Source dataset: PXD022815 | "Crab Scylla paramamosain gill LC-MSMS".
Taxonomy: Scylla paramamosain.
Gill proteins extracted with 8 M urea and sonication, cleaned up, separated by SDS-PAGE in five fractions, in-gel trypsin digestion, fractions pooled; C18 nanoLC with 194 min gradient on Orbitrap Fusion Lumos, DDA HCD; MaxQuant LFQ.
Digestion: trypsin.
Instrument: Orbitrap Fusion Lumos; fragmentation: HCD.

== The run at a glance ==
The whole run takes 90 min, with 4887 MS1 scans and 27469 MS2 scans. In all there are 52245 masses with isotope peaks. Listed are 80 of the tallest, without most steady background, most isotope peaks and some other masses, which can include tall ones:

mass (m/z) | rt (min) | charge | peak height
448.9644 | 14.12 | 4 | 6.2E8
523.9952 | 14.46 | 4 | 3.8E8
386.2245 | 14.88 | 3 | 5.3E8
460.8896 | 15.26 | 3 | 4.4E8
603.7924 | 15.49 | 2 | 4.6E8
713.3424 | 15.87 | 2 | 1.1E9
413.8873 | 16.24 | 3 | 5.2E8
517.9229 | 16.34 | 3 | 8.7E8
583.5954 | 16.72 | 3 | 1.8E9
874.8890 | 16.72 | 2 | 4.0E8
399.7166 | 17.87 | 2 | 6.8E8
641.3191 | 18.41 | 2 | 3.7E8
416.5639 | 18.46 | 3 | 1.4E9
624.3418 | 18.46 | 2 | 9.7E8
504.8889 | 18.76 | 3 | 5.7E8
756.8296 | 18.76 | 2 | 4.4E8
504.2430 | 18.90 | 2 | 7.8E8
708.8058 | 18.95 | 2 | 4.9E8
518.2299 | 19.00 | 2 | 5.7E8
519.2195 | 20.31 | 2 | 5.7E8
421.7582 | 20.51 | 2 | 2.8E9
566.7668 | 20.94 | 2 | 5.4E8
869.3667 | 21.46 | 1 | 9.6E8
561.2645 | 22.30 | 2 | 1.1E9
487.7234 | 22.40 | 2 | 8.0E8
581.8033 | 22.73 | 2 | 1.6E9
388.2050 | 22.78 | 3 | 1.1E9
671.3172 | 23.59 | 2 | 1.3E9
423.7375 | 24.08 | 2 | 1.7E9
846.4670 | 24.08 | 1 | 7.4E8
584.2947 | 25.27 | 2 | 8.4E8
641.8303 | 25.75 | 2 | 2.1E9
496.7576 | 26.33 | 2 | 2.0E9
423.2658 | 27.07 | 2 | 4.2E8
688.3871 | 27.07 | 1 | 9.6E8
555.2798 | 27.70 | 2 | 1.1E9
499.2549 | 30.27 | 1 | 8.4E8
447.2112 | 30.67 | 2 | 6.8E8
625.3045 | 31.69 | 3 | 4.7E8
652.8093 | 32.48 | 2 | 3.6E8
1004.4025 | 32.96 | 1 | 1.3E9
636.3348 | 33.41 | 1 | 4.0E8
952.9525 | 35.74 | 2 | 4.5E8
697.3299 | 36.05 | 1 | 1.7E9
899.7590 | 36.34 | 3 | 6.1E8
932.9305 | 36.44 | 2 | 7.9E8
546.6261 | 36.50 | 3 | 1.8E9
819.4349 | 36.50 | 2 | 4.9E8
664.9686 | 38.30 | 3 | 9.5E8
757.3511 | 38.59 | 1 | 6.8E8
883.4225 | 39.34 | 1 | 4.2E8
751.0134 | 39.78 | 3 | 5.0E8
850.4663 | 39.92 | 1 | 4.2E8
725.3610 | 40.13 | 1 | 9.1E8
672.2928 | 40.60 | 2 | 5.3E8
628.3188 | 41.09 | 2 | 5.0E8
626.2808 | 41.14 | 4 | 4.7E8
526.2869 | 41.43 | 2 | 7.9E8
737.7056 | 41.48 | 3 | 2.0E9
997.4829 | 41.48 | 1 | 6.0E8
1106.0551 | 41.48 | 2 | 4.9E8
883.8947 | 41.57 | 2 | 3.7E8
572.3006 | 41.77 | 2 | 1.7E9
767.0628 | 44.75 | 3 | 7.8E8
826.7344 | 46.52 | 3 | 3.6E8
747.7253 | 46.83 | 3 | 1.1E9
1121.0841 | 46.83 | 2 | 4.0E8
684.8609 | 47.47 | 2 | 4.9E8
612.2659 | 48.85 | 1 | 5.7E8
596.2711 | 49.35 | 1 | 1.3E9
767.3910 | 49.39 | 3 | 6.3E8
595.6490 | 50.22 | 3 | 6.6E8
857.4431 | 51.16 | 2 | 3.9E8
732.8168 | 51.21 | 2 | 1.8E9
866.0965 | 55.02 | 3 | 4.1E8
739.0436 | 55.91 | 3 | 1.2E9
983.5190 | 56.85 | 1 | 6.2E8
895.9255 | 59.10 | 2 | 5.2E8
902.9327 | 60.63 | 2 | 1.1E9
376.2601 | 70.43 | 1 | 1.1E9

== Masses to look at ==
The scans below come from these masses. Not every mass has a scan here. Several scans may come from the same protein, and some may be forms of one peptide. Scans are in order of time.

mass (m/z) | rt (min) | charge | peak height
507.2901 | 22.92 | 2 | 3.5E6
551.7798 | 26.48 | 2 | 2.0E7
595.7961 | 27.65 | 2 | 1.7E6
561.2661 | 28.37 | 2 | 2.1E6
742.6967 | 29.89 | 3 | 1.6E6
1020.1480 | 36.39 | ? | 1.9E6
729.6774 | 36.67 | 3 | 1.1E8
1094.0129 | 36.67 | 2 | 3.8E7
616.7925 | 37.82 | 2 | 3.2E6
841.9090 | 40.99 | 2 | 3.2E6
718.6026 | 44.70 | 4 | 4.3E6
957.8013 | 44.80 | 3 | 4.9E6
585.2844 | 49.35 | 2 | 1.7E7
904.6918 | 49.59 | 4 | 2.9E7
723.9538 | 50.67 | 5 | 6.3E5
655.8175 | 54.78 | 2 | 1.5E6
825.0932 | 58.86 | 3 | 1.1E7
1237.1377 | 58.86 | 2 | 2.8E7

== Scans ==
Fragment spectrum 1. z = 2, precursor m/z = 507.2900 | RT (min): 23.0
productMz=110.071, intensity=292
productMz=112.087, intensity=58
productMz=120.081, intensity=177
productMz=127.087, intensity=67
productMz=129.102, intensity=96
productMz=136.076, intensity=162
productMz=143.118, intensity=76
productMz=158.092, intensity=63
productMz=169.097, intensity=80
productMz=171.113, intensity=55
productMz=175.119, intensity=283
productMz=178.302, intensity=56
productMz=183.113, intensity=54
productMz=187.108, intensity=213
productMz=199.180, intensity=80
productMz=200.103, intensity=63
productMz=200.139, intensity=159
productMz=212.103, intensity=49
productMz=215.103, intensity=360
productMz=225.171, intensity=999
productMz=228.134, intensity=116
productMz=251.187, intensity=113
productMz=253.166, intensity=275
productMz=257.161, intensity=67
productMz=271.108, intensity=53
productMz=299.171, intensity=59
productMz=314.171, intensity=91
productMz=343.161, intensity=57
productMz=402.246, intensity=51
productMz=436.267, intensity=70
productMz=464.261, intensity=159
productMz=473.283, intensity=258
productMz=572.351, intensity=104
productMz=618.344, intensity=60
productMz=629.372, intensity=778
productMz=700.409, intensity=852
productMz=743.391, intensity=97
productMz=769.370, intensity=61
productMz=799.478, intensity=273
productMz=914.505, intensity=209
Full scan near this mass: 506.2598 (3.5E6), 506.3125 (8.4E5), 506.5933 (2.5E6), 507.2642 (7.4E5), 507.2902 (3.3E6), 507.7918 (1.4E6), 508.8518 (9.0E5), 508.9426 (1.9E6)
Assignment: VDVAGVAQVR
Match probability: 0.99
Alternatives: none in contention
Peak labels: 112.087 is imm R-NH3, 143.118 is internal VA-CO, 158.092 is y1-NH3, 171.113 is internal VA, 175.119 is y1, 187.108 is a2, 200.103 is internal AQ, 200.139 is internal QV-CO, 215.103 is b2, 228.134 is internal QV, 257.161 is y2-NH3, 299.171 is internal VAQ, 314.171 is b3, 343.161 is internal DVAG, 402.246 is y3, 473.283 is y4, 572.351 is y5, 629.372 is y6, 700.409 is y7, 799.478 is y8, 914.505 is y9

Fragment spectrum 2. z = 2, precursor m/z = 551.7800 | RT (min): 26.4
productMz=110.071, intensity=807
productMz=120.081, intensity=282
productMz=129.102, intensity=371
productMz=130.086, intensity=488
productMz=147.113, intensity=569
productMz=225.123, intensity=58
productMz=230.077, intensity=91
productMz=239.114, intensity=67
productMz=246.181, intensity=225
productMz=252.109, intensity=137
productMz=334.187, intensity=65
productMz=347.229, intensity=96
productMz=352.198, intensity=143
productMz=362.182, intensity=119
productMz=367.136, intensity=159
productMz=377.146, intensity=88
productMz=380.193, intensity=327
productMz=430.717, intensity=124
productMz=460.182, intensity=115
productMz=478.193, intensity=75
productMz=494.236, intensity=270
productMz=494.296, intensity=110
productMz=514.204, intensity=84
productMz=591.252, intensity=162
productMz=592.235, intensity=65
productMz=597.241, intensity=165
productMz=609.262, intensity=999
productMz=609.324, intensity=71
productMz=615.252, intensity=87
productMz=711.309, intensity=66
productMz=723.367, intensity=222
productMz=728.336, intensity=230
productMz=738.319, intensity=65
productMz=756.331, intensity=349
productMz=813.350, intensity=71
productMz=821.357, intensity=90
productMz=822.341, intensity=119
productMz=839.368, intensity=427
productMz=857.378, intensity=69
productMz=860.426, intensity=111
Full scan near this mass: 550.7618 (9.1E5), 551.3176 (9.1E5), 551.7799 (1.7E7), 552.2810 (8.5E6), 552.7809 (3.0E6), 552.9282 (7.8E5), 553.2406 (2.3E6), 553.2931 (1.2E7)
Assignment: [+27.9949]-LTHNDFTVK
Match probability: 0.90
Alternatives: none in contention
Peak labels: 110.071 is imm H, 120.081 is imm F, 129.102 is y1-H2O, 130.086 is y1-NH3, 147.113 is y1, 225.123 is b2-H2O, 230.077 is internal ND, 239.114 is internal TH, 246.181 is y2, 252.109 is internal HN, 347.229 is y3, 352.198 is a3, 367.136 is internal HND, 377.146 is internal NDF, 380.193 is b3, 430.717 is y7++, 478.193 is internal NDFT, 494.236 is b4, 494.296 is y4, 514.204 is internal HNDF, 591.252 is b5-H2O, 592.235 is b5-NH3, 609.262 is b5, 609.324 is y5, 723.367 is y6, 728.336 is a6, 738.319 is b6-H2O, 756.331 is b6, 839.368 is b7-H2O, 857.378 is b7, 860.426 is y7

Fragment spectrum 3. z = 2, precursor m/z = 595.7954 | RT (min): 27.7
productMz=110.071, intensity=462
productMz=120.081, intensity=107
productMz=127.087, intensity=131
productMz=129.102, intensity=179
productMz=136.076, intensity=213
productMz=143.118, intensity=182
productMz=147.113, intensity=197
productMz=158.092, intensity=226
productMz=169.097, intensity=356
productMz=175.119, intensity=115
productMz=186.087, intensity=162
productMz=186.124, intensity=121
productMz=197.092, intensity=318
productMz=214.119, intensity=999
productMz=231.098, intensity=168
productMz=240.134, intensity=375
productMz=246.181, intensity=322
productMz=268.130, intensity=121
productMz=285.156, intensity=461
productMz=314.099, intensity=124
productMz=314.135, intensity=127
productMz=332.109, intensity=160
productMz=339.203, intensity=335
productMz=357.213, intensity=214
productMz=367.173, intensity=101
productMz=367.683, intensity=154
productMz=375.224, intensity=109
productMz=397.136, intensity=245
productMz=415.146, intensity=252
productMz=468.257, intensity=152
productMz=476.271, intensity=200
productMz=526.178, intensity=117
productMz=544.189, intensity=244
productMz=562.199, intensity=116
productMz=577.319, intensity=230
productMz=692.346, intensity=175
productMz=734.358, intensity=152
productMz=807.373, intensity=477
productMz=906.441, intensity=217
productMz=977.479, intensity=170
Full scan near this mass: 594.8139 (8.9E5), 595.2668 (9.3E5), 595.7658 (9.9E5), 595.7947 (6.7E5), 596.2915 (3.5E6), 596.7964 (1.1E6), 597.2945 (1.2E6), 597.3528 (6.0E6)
Assignment: VNAVDDTTEVK
Match probability: 0.99
Alternatives: none in contention
Peak labels: 129.102 is y1-H2O, 147.113 is y1, 158.092 is internal NA-CO, 186.087 is internal NA, 186.124 is a2, 197.092 is b2-NH3, 214.119 is b2, 231.098 is internal TE, 246.181 is y2, 268.130 is b3-NH3, 285.156 is b3, 314.099 is internal DDT-H2O, 332.109 is internal DDT, 357.213 is y3-H2O, 375.224 is y3, 476.271 is y4, 577.319 is y5, 692.346 is y6, 807.373 is y7, 906.441 is y8, 977.479 is y9

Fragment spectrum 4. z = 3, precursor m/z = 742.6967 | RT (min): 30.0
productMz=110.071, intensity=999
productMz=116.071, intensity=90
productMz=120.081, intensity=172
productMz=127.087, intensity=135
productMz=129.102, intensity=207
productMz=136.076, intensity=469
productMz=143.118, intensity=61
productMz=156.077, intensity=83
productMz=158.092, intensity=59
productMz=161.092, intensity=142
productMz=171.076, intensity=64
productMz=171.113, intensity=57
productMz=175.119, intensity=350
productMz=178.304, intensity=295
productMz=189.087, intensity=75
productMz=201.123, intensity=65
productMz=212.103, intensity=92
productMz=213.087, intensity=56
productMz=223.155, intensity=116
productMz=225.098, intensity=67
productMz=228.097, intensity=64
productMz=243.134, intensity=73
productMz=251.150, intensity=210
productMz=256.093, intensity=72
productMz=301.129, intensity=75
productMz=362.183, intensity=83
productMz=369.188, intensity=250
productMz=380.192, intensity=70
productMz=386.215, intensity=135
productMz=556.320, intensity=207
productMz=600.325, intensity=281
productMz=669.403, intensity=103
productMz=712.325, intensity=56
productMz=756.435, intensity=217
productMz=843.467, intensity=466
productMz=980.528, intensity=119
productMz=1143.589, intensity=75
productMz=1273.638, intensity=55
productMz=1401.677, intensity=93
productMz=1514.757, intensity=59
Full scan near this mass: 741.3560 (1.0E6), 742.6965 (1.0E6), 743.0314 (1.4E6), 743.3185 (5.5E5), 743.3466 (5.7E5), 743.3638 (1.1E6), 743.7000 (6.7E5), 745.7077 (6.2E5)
Assignment: TSGSELHLEEYHSSLGLPNR
Match probability: 0.99
Alternatives: none in contention
Peak labels: 110.071 is imm H, 136.076 is imm Y, 143.118 is internal LG-CO, 158.092 is y1-NH3, 161.092 is a2, 171.076 is b2-H2O, 171.113 is internal LG, 175.119 is y1, 189.087 is b2, 201.123 is internal SL, 212.103 is internal PN, 223.155 is internal LH-CO, 225.098 is internal HS, 228.097 is b3-H2O, 243.134 is internal EL, 251.150 is internal LH, 301.129 is internal YH, 362.183 is internal ELH-H2O, 369.188 is y3-NH3, 380.192 is internal ELH, 386.215 is y3, 556.320 is y5, 669.403 is y6, 712.325 is b7, 756.435 is y7, 843.467 is y8, 980.528 is y9, 1143.589 is y10, 1401.677 is y12, 1514.757 is y13

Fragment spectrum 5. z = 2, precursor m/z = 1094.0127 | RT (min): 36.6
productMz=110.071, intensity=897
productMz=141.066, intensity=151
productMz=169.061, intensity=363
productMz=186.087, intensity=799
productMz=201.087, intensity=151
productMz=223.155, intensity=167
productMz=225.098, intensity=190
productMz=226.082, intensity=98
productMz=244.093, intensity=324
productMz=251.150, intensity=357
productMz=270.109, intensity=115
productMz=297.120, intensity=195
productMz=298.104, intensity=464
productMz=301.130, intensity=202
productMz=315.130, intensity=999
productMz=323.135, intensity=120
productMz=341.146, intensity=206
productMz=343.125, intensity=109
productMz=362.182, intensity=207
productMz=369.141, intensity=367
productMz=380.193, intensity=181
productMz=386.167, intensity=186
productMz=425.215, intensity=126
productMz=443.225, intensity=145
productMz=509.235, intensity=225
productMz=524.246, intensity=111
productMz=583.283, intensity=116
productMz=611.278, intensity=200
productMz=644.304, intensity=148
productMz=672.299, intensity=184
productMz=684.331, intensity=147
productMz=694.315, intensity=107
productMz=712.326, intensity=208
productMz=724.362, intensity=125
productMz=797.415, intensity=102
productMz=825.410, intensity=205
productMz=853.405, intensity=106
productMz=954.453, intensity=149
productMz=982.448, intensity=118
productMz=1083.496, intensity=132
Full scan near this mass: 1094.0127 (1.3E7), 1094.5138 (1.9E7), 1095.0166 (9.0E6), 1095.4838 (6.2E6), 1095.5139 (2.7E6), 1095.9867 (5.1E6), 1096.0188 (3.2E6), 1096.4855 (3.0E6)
Assignment: ANEALTSGSELHLEEYHSSL
Match probability: 0.60
Alternatives: none in contention
Peak labels: 110.071 is imm H, 169.061 is b2-NH3, 186.087 is b2, 201.087 is internal EA, 223.155 is internal LH-CO, 225.098 is internal HS, 226.082 is internal NE-H2O, 244.093 is internal NE, 251.150 is internal LH, 297.120 is b3-H2O, 298.104 is b3-NH3, 301.130 is internal YH, 315.130 is b3, 362.182 is internal ELH-H2O, 369.141 is b4-NH3, 380.193 is internal ELH, 386.167 is b4, 425.215 is y4-H2O, 443.225 is y4, 509.235 is internal HLEE, 583.283 is b6-NH3

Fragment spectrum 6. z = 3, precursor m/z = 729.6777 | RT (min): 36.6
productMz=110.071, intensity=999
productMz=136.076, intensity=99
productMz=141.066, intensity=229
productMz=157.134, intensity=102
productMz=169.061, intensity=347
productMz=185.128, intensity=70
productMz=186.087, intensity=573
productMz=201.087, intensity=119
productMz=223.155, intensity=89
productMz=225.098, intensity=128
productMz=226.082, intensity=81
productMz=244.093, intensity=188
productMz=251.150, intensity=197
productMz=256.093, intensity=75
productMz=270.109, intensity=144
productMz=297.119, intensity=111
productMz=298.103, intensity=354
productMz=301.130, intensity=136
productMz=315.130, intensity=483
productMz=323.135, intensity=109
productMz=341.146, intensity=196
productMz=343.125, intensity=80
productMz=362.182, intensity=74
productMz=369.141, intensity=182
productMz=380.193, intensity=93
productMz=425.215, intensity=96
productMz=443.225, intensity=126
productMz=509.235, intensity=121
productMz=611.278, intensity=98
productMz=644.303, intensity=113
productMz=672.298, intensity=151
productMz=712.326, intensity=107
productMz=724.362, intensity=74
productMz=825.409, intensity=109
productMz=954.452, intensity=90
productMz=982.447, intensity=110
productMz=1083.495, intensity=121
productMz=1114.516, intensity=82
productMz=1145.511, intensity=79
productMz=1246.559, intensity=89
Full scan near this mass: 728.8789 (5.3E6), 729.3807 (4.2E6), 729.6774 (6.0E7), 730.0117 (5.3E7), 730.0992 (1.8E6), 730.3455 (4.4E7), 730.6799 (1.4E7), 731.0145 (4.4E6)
Assignment: ANEALTSGSELHLEEYHSSL
Match probability: 0.60
Alternatives: none in contention
Peak labels: 110.071 is imm H, 136.076 is imm Y, 157.134 is internal AL-CO, 169.061 is b2-NH3, 185.128 is internal AL, 186.087 is b2, 201.087 is internal EA, 223.155 is internal LH-CO, 225.098 is internal HS, 226.082 is internal NE-H2O, 244.093 is internal NE, 251.150 is internal LH, 297.119 is b3-H2O, 298.103 is b3-NH3, 301.130 is internal YH, 315.130 is b3, 362.182 is internal ELH-H2O, 369.141 is b4-NH3, 380.193 is internal ELH, 425.215 is y4-H2O, 443.225 is y4, 509.235 is internal HLEE, 1114.516 is y9

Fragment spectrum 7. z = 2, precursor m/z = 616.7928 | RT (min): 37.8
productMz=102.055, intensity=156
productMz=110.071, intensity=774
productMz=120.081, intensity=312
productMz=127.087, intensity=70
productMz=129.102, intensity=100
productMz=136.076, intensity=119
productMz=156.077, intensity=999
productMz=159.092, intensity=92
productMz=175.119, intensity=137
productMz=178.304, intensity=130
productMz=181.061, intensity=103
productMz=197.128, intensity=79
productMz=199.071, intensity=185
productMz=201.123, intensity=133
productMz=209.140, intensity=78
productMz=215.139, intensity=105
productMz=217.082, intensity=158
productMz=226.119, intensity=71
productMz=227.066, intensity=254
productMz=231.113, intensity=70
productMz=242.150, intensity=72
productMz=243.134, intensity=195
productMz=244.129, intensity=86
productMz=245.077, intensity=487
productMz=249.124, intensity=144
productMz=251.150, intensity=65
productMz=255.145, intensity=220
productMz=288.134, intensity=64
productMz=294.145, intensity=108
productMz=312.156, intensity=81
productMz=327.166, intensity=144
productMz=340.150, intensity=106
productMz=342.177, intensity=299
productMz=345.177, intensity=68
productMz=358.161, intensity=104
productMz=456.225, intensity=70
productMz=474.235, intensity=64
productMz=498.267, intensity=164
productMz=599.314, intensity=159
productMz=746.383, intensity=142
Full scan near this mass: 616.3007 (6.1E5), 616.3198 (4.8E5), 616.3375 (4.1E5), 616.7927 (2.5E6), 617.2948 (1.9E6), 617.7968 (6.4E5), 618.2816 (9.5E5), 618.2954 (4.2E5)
Assignment: EDLEFTGVSVH
Match probability: 0.99
Alternatives: none in contention
Peak labels: 102.055 is a1, 110.071 is imm H, 120.081 is imm F, 156.077 is y1, 215.139 is internal LE-CO, 217.082 is a2, 226.119 is internal GVS-H2O, 227.066 is b2-H2O, 231.113 is internal FT-H2O, 243.134 is internal LE, 244.129 is internal GVS, 245.077 is b2, 249.124 is internal FT, 255.145 is y2, 340.150 is b3-H2O, 342.177 is y3, 345.177 is internal TGVS, 358.161 is b3, 498.267 is y5, 599.314 is y6, 746.383 is y7

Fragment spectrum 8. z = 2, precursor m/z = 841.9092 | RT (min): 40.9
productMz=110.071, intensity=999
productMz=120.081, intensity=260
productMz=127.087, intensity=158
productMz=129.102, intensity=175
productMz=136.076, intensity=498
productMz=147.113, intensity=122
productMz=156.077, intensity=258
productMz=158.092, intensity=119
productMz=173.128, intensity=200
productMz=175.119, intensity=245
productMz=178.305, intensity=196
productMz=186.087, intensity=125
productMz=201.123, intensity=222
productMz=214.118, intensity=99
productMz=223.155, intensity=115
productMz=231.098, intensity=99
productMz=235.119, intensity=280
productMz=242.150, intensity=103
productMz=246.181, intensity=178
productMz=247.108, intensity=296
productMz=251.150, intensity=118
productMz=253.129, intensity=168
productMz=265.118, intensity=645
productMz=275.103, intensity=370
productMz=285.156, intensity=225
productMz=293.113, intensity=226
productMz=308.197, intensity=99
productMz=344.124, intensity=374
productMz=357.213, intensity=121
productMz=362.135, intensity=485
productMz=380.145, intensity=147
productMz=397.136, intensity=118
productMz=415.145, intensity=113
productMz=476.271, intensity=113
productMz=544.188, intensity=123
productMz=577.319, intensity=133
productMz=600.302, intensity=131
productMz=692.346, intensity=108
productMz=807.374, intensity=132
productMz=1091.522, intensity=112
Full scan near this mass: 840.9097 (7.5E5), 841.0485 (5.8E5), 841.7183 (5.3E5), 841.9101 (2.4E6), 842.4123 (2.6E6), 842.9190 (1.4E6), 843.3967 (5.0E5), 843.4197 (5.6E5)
Relative to scan 3, this peptide measures about 492.23 Da heavier. The peaks in common include scan 3's y1, y2, y4, y5, y6 and y7.
Assignment: EYSLVNAVDDTTEVK
Match probability: 0.99
Alternatives: none in contention
Peak labels: 129.102 is y1-H2O, 136.076 is imm Y, 147.113 is y1, 246.181 is y2, 265.118 is a2, 275.103 is b2-H2O, 285.156 is internal VNA, 293.113 is b2, 357.213 is y3-H2O, 362.135 is b3-H2O, 380.145 is b3, 476.271 is y4, 577.319 is y5, 692.346 is y6, 807.374 is y7, 1091.522 is y10

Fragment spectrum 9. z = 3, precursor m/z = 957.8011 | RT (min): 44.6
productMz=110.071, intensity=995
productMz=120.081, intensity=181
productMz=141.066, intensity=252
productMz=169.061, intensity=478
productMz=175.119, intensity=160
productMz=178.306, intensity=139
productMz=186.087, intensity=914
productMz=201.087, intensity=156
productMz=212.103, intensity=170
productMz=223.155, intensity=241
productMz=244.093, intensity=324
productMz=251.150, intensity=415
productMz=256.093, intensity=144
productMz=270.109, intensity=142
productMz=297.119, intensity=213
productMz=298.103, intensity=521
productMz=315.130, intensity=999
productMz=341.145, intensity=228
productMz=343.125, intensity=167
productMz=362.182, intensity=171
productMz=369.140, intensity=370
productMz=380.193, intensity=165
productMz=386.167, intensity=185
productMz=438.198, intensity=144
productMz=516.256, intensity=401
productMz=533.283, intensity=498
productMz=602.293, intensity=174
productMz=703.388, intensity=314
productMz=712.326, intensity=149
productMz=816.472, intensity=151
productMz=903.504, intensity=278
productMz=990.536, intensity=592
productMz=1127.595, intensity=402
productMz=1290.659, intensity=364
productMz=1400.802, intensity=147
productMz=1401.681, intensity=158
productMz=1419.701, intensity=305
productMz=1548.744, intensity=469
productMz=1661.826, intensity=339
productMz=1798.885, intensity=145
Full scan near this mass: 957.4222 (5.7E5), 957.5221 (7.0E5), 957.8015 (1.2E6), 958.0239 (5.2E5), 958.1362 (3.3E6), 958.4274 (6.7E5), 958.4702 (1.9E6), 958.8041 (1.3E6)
Assignment: ANEALTSGSELHLEEYHSSLGLPNRF
Match probability: 0.99
Alternatives: none in contention
Peak labels: 110.071 is imm H, 120.081 is imm F, 169.061 is b2-NH3, 186.087 is b2, 201.087 is internal EA, 212.103 is internal PN, 223.155 is internal LH-CO, 244.093 is internal NE, 251.150 is internal LH, 297.119 is b3-H2O, 298.103 is b3-NH3, 315.130 is b3, 362.182 is internal ELH-H2O, 369.140 is b4-NH3, 380.193 is internal ELH, 386.167 is b4, 516.256 is y4-NH3, 533.283 is y4, 703.388 is y6, 816.472 is y7, 903.504 is y8, 990.536 is y9, 1127.595 is y10, 1290.659 is y11, 1401.681 is y12-H2O, 1419.701 is y12, 1548.744 is y13, 1661.826 is y14, 1798.885 is y15

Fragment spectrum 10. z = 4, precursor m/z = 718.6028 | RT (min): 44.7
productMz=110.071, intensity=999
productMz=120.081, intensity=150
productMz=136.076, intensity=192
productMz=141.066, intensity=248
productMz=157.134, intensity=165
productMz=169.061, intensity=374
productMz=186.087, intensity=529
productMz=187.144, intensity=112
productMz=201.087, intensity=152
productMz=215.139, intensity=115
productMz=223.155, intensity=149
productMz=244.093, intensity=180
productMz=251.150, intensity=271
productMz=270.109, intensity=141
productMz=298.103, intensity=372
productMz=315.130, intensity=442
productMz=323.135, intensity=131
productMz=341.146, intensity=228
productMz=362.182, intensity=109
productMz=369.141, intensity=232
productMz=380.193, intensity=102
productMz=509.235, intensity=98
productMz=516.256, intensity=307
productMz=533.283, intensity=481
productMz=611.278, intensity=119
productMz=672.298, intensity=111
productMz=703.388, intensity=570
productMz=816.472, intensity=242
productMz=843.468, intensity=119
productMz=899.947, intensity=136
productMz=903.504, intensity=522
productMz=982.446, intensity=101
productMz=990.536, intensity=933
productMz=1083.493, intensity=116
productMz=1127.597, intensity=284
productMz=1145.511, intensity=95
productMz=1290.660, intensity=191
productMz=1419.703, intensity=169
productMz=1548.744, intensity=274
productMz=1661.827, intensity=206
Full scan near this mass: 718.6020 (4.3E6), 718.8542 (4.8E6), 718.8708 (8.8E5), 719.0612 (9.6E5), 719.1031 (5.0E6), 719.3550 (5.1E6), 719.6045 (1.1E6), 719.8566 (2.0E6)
Same neutral mass as scan 9, at another charge and at about the same time. Shared peaks include scan 9's y7, y8, y9, y10, y11, y12, y13 and y14.
Assignment: ANEALTSGSELHLEEYHSSLGLPNRF
Match probability: 0.99
Alternatives: none in contention
Peak labels: 110.071 is imm H, 120.081 is imm F, 136.076 is imm Y, 169.061 is b2-NH3, 186.087 is b2, 187.144 is internal LT-CO, 201.087 is internal EA, 215.139 is internal LT, 223.155 is internal LH-CO, 244.093 is internal NE, 251.150 is internal LH, 298.103 is b3-NH3, 315.130 is b3, 362.182 is internal ELH-H2O, 369.141 is b4-NH3, 380.193 is internal ELH, 509.235 is internal HLEE, 516.256 is y4-NH3, 533.283 is y4, 703.388 is y6, 816.472 is y7, 899.947 is y15++, 903.504 is y8, 990.536 is y9, 1127.597 is y10, 1290.660 is y11, 1419.703 is y12, 1548.744 is y13, 1661.827 is y14

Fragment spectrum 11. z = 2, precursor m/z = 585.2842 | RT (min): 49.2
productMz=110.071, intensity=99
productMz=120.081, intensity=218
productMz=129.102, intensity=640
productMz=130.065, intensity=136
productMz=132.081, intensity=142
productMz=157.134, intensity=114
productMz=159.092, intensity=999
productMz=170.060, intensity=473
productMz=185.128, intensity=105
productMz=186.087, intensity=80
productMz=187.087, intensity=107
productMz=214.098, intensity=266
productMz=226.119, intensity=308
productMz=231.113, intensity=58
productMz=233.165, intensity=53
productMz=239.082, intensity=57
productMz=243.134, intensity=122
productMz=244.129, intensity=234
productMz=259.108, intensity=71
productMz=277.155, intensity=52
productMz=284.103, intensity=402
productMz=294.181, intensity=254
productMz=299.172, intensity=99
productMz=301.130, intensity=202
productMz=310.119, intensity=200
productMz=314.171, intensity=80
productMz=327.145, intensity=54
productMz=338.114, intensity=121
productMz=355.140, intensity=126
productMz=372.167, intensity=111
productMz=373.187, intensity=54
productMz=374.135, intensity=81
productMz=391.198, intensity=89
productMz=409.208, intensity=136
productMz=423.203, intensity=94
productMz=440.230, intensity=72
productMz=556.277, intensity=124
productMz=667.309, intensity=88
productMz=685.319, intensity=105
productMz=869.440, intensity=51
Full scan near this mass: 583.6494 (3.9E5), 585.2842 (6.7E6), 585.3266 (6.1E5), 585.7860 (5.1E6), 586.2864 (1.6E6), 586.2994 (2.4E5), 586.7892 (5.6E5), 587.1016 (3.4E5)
Assignment: WNAIEFDKF
Match probability: 0.99
Alternatives: none in contention
Peak labels: 120.081 is imm F, 157.134 is internal AI-CO, 159.092 is imm W, 185.128 is internal AI, 186.087 is internal NA, 243.134 is internal IE, 244.129 is internal DK, 277.155 is y2-NH3, 284.103 is b2-NH3, 294.181 is y2, 299.172 is internal NAI, 301.130 is b2, 314.171 is internal AIE, 355.140 is b3-NH3, 372.167 is b3, 391.198 is y3-H2O, 409.208 is y3, 556.277 is y4, 667.309 is y5-H2O, 685.319 is y5, 869.440 is y7

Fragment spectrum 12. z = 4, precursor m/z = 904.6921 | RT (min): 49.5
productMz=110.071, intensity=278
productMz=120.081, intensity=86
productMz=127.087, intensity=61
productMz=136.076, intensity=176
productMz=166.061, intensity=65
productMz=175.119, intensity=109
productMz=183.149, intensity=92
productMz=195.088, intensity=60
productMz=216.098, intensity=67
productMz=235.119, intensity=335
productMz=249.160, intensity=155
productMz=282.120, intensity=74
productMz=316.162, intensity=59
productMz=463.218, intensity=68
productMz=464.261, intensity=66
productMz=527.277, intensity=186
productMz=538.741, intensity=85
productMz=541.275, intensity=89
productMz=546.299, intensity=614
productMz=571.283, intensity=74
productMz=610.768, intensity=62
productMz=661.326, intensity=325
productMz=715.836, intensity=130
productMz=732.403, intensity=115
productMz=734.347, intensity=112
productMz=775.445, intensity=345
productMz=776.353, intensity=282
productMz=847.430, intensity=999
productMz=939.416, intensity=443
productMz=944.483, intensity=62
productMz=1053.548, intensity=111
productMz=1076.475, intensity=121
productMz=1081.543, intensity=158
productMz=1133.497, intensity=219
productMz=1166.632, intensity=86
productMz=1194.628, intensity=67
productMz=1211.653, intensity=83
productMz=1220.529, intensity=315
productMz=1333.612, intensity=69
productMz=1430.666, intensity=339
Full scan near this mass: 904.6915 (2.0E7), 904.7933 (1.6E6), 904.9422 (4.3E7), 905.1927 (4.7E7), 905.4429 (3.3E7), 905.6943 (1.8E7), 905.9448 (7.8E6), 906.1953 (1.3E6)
Assignment: unidentified

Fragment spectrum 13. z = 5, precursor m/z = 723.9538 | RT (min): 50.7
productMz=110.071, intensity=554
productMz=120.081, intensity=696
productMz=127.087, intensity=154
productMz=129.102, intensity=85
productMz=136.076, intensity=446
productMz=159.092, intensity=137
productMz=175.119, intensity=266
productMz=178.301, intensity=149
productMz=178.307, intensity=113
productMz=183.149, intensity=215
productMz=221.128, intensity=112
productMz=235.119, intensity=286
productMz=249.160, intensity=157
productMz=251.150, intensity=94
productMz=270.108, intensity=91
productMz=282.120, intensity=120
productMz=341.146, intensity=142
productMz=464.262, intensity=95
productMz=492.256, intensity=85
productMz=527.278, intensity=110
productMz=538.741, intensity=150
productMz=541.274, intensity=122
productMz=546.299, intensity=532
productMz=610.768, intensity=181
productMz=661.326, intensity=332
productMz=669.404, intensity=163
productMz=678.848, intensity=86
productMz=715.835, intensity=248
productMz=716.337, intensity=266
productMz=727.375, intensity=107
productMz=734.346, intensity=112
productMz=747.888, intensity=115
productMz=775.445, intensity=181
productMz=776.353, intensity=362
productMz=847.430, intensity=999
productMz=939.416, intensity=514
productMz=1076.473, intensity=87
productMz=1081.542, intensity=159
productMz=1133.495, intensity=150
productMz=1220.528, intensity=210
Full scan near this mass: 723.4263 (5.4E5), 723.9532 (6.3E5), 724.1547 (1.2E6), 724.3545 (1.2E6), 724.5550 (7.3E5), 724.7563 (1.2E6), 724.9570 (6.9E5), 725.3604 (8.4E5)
Assignment: no reliable match

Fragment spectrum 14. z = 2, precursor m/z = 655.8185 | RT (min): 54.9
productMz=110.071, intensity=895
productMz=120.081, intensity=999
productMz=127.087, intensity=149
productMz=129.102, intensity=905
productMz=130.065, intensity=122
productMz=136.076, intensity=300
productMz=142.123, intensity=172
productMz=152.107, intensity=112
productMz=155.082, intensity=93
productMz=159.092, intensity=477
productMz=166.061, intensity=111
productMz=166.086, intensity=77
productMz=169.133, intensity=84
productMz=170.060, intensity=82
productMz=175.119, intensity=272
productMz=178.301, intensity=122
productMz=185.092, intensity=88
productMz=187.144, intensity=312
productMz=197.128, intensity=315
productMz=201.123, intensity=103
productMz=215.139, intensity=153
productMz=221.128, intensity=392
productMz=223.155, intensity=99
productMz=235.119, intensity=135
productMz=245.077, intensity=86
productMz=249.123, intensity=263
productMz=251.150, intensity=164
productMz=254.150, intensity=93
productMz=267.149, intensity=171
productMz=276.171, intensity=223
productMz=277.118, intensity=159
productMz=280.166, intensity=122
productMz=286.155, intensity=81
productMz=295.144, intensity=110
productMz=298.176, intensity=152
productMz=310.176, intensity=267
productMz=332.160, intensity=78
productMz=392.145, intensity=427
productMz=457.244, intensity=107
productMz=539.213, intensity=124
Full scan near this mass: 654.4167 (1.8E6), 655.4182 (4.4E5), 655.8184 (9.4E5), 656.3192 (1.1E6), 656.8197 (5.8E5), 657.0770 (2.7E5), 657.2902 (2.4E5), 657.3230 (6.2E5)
Assignment: LTTFFEDFKY
Match probability: 0.45
Alternatives: none in contention
Peak labels: 120.081 is imm F, 136.076 is imm Y, 187.144 is a2, 197.128 is b2-H2O, 215.139 is b2, 298.176 is b3-H2O, 310.176 is y2, 392.145 is internal FED, 457.244 is y3, 539.213 is internal FFED

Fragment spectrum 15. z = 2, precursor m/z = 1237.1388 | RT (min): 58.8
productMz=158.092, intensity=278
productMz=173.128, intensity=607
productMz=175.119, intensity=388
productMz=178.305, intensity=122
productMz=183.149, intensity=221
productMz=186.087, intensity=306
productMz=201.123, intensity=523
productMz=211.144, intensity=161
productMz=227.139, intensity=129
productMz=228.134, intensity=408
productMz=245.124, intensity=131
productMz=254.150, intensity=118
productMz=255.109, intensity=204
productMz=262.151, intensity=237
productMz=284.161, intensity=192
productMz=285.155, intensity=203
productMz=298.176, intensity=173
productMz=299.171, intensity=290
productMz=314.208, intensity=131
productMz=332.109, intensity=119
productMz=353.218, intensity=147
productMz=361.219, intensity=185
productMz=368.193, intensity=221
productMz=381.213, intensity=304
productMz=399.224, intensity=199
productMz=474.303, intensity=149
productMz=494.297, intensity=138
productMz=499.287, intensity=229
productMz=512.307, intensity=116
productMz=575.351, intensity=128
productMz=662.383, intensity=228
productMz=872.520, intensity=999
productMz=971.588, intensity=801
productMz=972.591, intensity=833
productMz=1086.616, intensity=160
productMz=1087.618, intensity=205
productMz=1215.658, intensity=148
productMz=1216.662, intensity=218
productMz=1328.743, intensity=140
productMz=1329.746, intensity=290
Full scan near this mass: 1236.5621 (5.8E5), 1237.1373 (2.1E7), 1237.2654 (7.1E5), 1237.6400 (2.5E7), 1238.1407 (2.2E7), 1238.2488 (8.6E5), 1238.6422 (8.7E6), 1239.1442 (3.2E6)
Assignment: SLINAVDDTTDIEDVPISTIVSR
Match probability: 0.99
Alternatives: none in contention
Peak labels: 158.092 is y1-NH3, 173.128 is a2, 175.119 is y1, 183.149 is internal PI-CO, 186.087 is internal NA, 201.123 is b2, 211.144 is internal PI, 228.134 is internal IN, 245.124 is y2-NH3, 262.151 is y2, 285.155 is internal NAV, 298.176 is internal PIS, 299.171 is internal INA, 314.208 is b3, 332.109 is internal DDT, 361.219 is y3, 399.224 is internal PIST, 474.303 is y4, 499.287 is b5, 512.307 is internal PISTI, 575.351 is y5, 662.383 is y6, 872.520 is y8, 971.588 is y9, 972.591 is y9 isotope, 1086.616 is y10, 1087.618 is y10 isotope, 1215.658 is y11, 1216.662 is y11 isotope, 1328.743 is y12

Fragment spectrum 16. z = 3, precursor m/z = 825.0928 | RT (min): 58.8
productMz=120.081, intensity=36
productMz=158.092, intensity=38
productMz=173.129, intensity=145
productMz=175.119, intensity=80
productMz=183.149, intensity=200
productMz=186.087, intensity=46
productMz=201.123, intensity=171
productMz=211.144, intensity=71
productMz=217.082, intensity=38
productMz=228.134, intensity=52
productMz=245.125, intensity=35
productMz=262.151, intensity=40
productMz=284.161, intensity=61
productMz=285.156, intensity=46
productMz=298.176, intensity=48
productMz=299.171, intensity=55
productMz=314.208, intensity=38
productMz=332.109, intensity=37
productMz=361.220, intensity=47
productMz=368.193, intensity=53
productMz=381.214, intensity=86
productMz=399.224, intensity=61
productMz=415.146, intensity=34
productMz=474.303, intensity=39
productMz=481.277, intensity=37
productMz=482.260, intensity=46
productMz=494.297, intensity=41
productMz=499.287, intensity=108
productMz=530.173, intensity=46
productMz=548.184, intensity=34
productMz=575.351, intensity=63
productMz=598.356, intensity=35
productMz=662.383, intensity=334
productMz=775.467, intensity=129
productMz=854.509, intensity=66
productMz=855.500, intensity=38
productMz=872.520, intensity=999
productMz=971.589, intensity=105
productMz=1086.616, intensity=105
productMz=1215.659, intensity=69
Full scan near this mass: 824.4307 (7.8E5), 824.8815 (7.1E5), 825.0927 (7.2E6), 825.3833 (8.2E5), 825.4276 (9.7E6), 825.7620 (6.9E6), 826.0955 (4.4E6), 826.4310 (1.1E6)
The same neutral mass as scan 15, in a different charge state and at about the same time. Recurring here: scan 15's y3, y4, y5, y6, y8, y9, y10 and y11.
Assignment: SLINAVDDTTDIEDVPISTIVSR
Match probability: 0.99
Alternatives: none in contention
Peak labels: 158.092 is y1-NH3, 173.129 is a2, 175.119 is y1, 183.149 is internal PI-CO, 186.087 is internal NA, 201.123 is b2, 211.144 is internal PI, 217.082 is internal DT, 228.134 is internal IN, 245.125 is y2-NH3, 262.151 is y2, 285.156 is internal NAV, 298.176 is internal PIS, 299.171 is internal INA, 314.208 is b3, 332.109 is internal DDT, 361.220 is y3, 399.224 is internal PIST, 474.303 is y4, 481.277 is b5-H2O, 482.260 is b5-NH3, 499.287 is b5, 575.351 is y5, 598.356 is b6, 662.383 is y6, 775.467 is y7, 854.509 is y8-H2O, 855.500 is y8-NH3, 872.520 is y8, 971.589 is y9, 1086.616 is y10, 1215.659 is y11

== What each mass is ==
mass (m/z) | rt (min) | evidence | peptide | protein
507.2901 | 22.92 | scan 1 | VDVAGVAQVR | a variant or close relative of Hemocyanin subunit 1 (A0A0U1ZVT9)
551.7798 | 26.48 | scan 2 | [+27.9949]-LTHNDFTVK | a variant or close relative of Hemocyanin subunit 1 (A0A0U1ZVT9)
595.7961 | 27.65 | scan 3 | VNAVDDTTEVK | a variant or close relative of Hemocyanin subunit 1 (A0A0U1ZVT9)
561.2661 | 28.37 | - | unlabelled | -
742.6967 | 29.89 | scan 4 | TSGSELHLEEYHSSLGLPNR | a variant or close relative of Hemocyanin subunit 1 (A0A0U1ZVT9)
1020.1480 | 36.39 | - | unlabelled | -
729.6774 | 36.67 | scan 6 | ANEALTSGSELHLEEYHSSL (uncertain) | a variant or close relative of Hemocyanin subunit 1 (A0A0U1ZVT9), if the peptide is right
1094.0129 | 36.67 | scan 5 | ANEALTSGSELHLEEYHSSL (uncertain) | a variant or close relative of Hemocyanin subunit 1 (A0A0U1ZVT9), if the peptide is right
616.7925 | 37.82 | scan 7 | EDLEFTGVSVH | a variant or close relative of Hemocyanin subunit 1 (A0A0U1ZVT9)
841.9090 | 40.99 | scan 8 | EYSLVNAVDDTTEVK | a variant or close relative of Hemocyanin subunit 1 (A0A0U1ZVT9)
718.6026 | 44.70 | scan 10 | ANEALTSGSELHLEEYHSSLGLPNRF | a variant or close relative of Hemocyanin subunit 1 (A0A0U1ZVT9)
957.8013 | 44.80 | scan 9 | ANEALTSGSELHLEEYHSSLGLPNRF | a variant or close relative of Hemocyanin subunit 1 (A0A0U1ZVT9)
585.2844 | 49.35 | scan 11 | WNAIEFDKF | a variant or close relative of Hemocyanin subunit 1 (A0A0U1ZVT9)
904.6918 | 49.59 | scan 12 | unlabelled | -
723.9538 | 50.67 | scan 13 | unlabelled | -
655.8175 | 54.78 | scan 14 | LTTFFEDFKY (only a guess) | a variant or close relative of Hemocyanin subunit 1 (A0A0U1ZVT9), if the peptide is right
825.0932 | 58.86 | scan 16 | SLINAVDDTTDIEDVPISTIVSR | a variant or close relative of Hemocyanin subunit 1 (A0A0U1ZVT9)
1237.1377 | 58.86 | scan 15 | SLINAVDDTTDIEDVPISTIVSR | a variant or close relative of Hemocyanin subunit 1 (A0A0U1ZVT9)

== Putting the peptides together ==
- Scans 1, 2, 3, 4, 7, 8, 9, 10, 11, 15 and 16: 9 peptides of Hemocyanin subunit 1 (A0A0U1ZVT9) or of its close relatives. Scans 5, 6 and 14 may belong here too.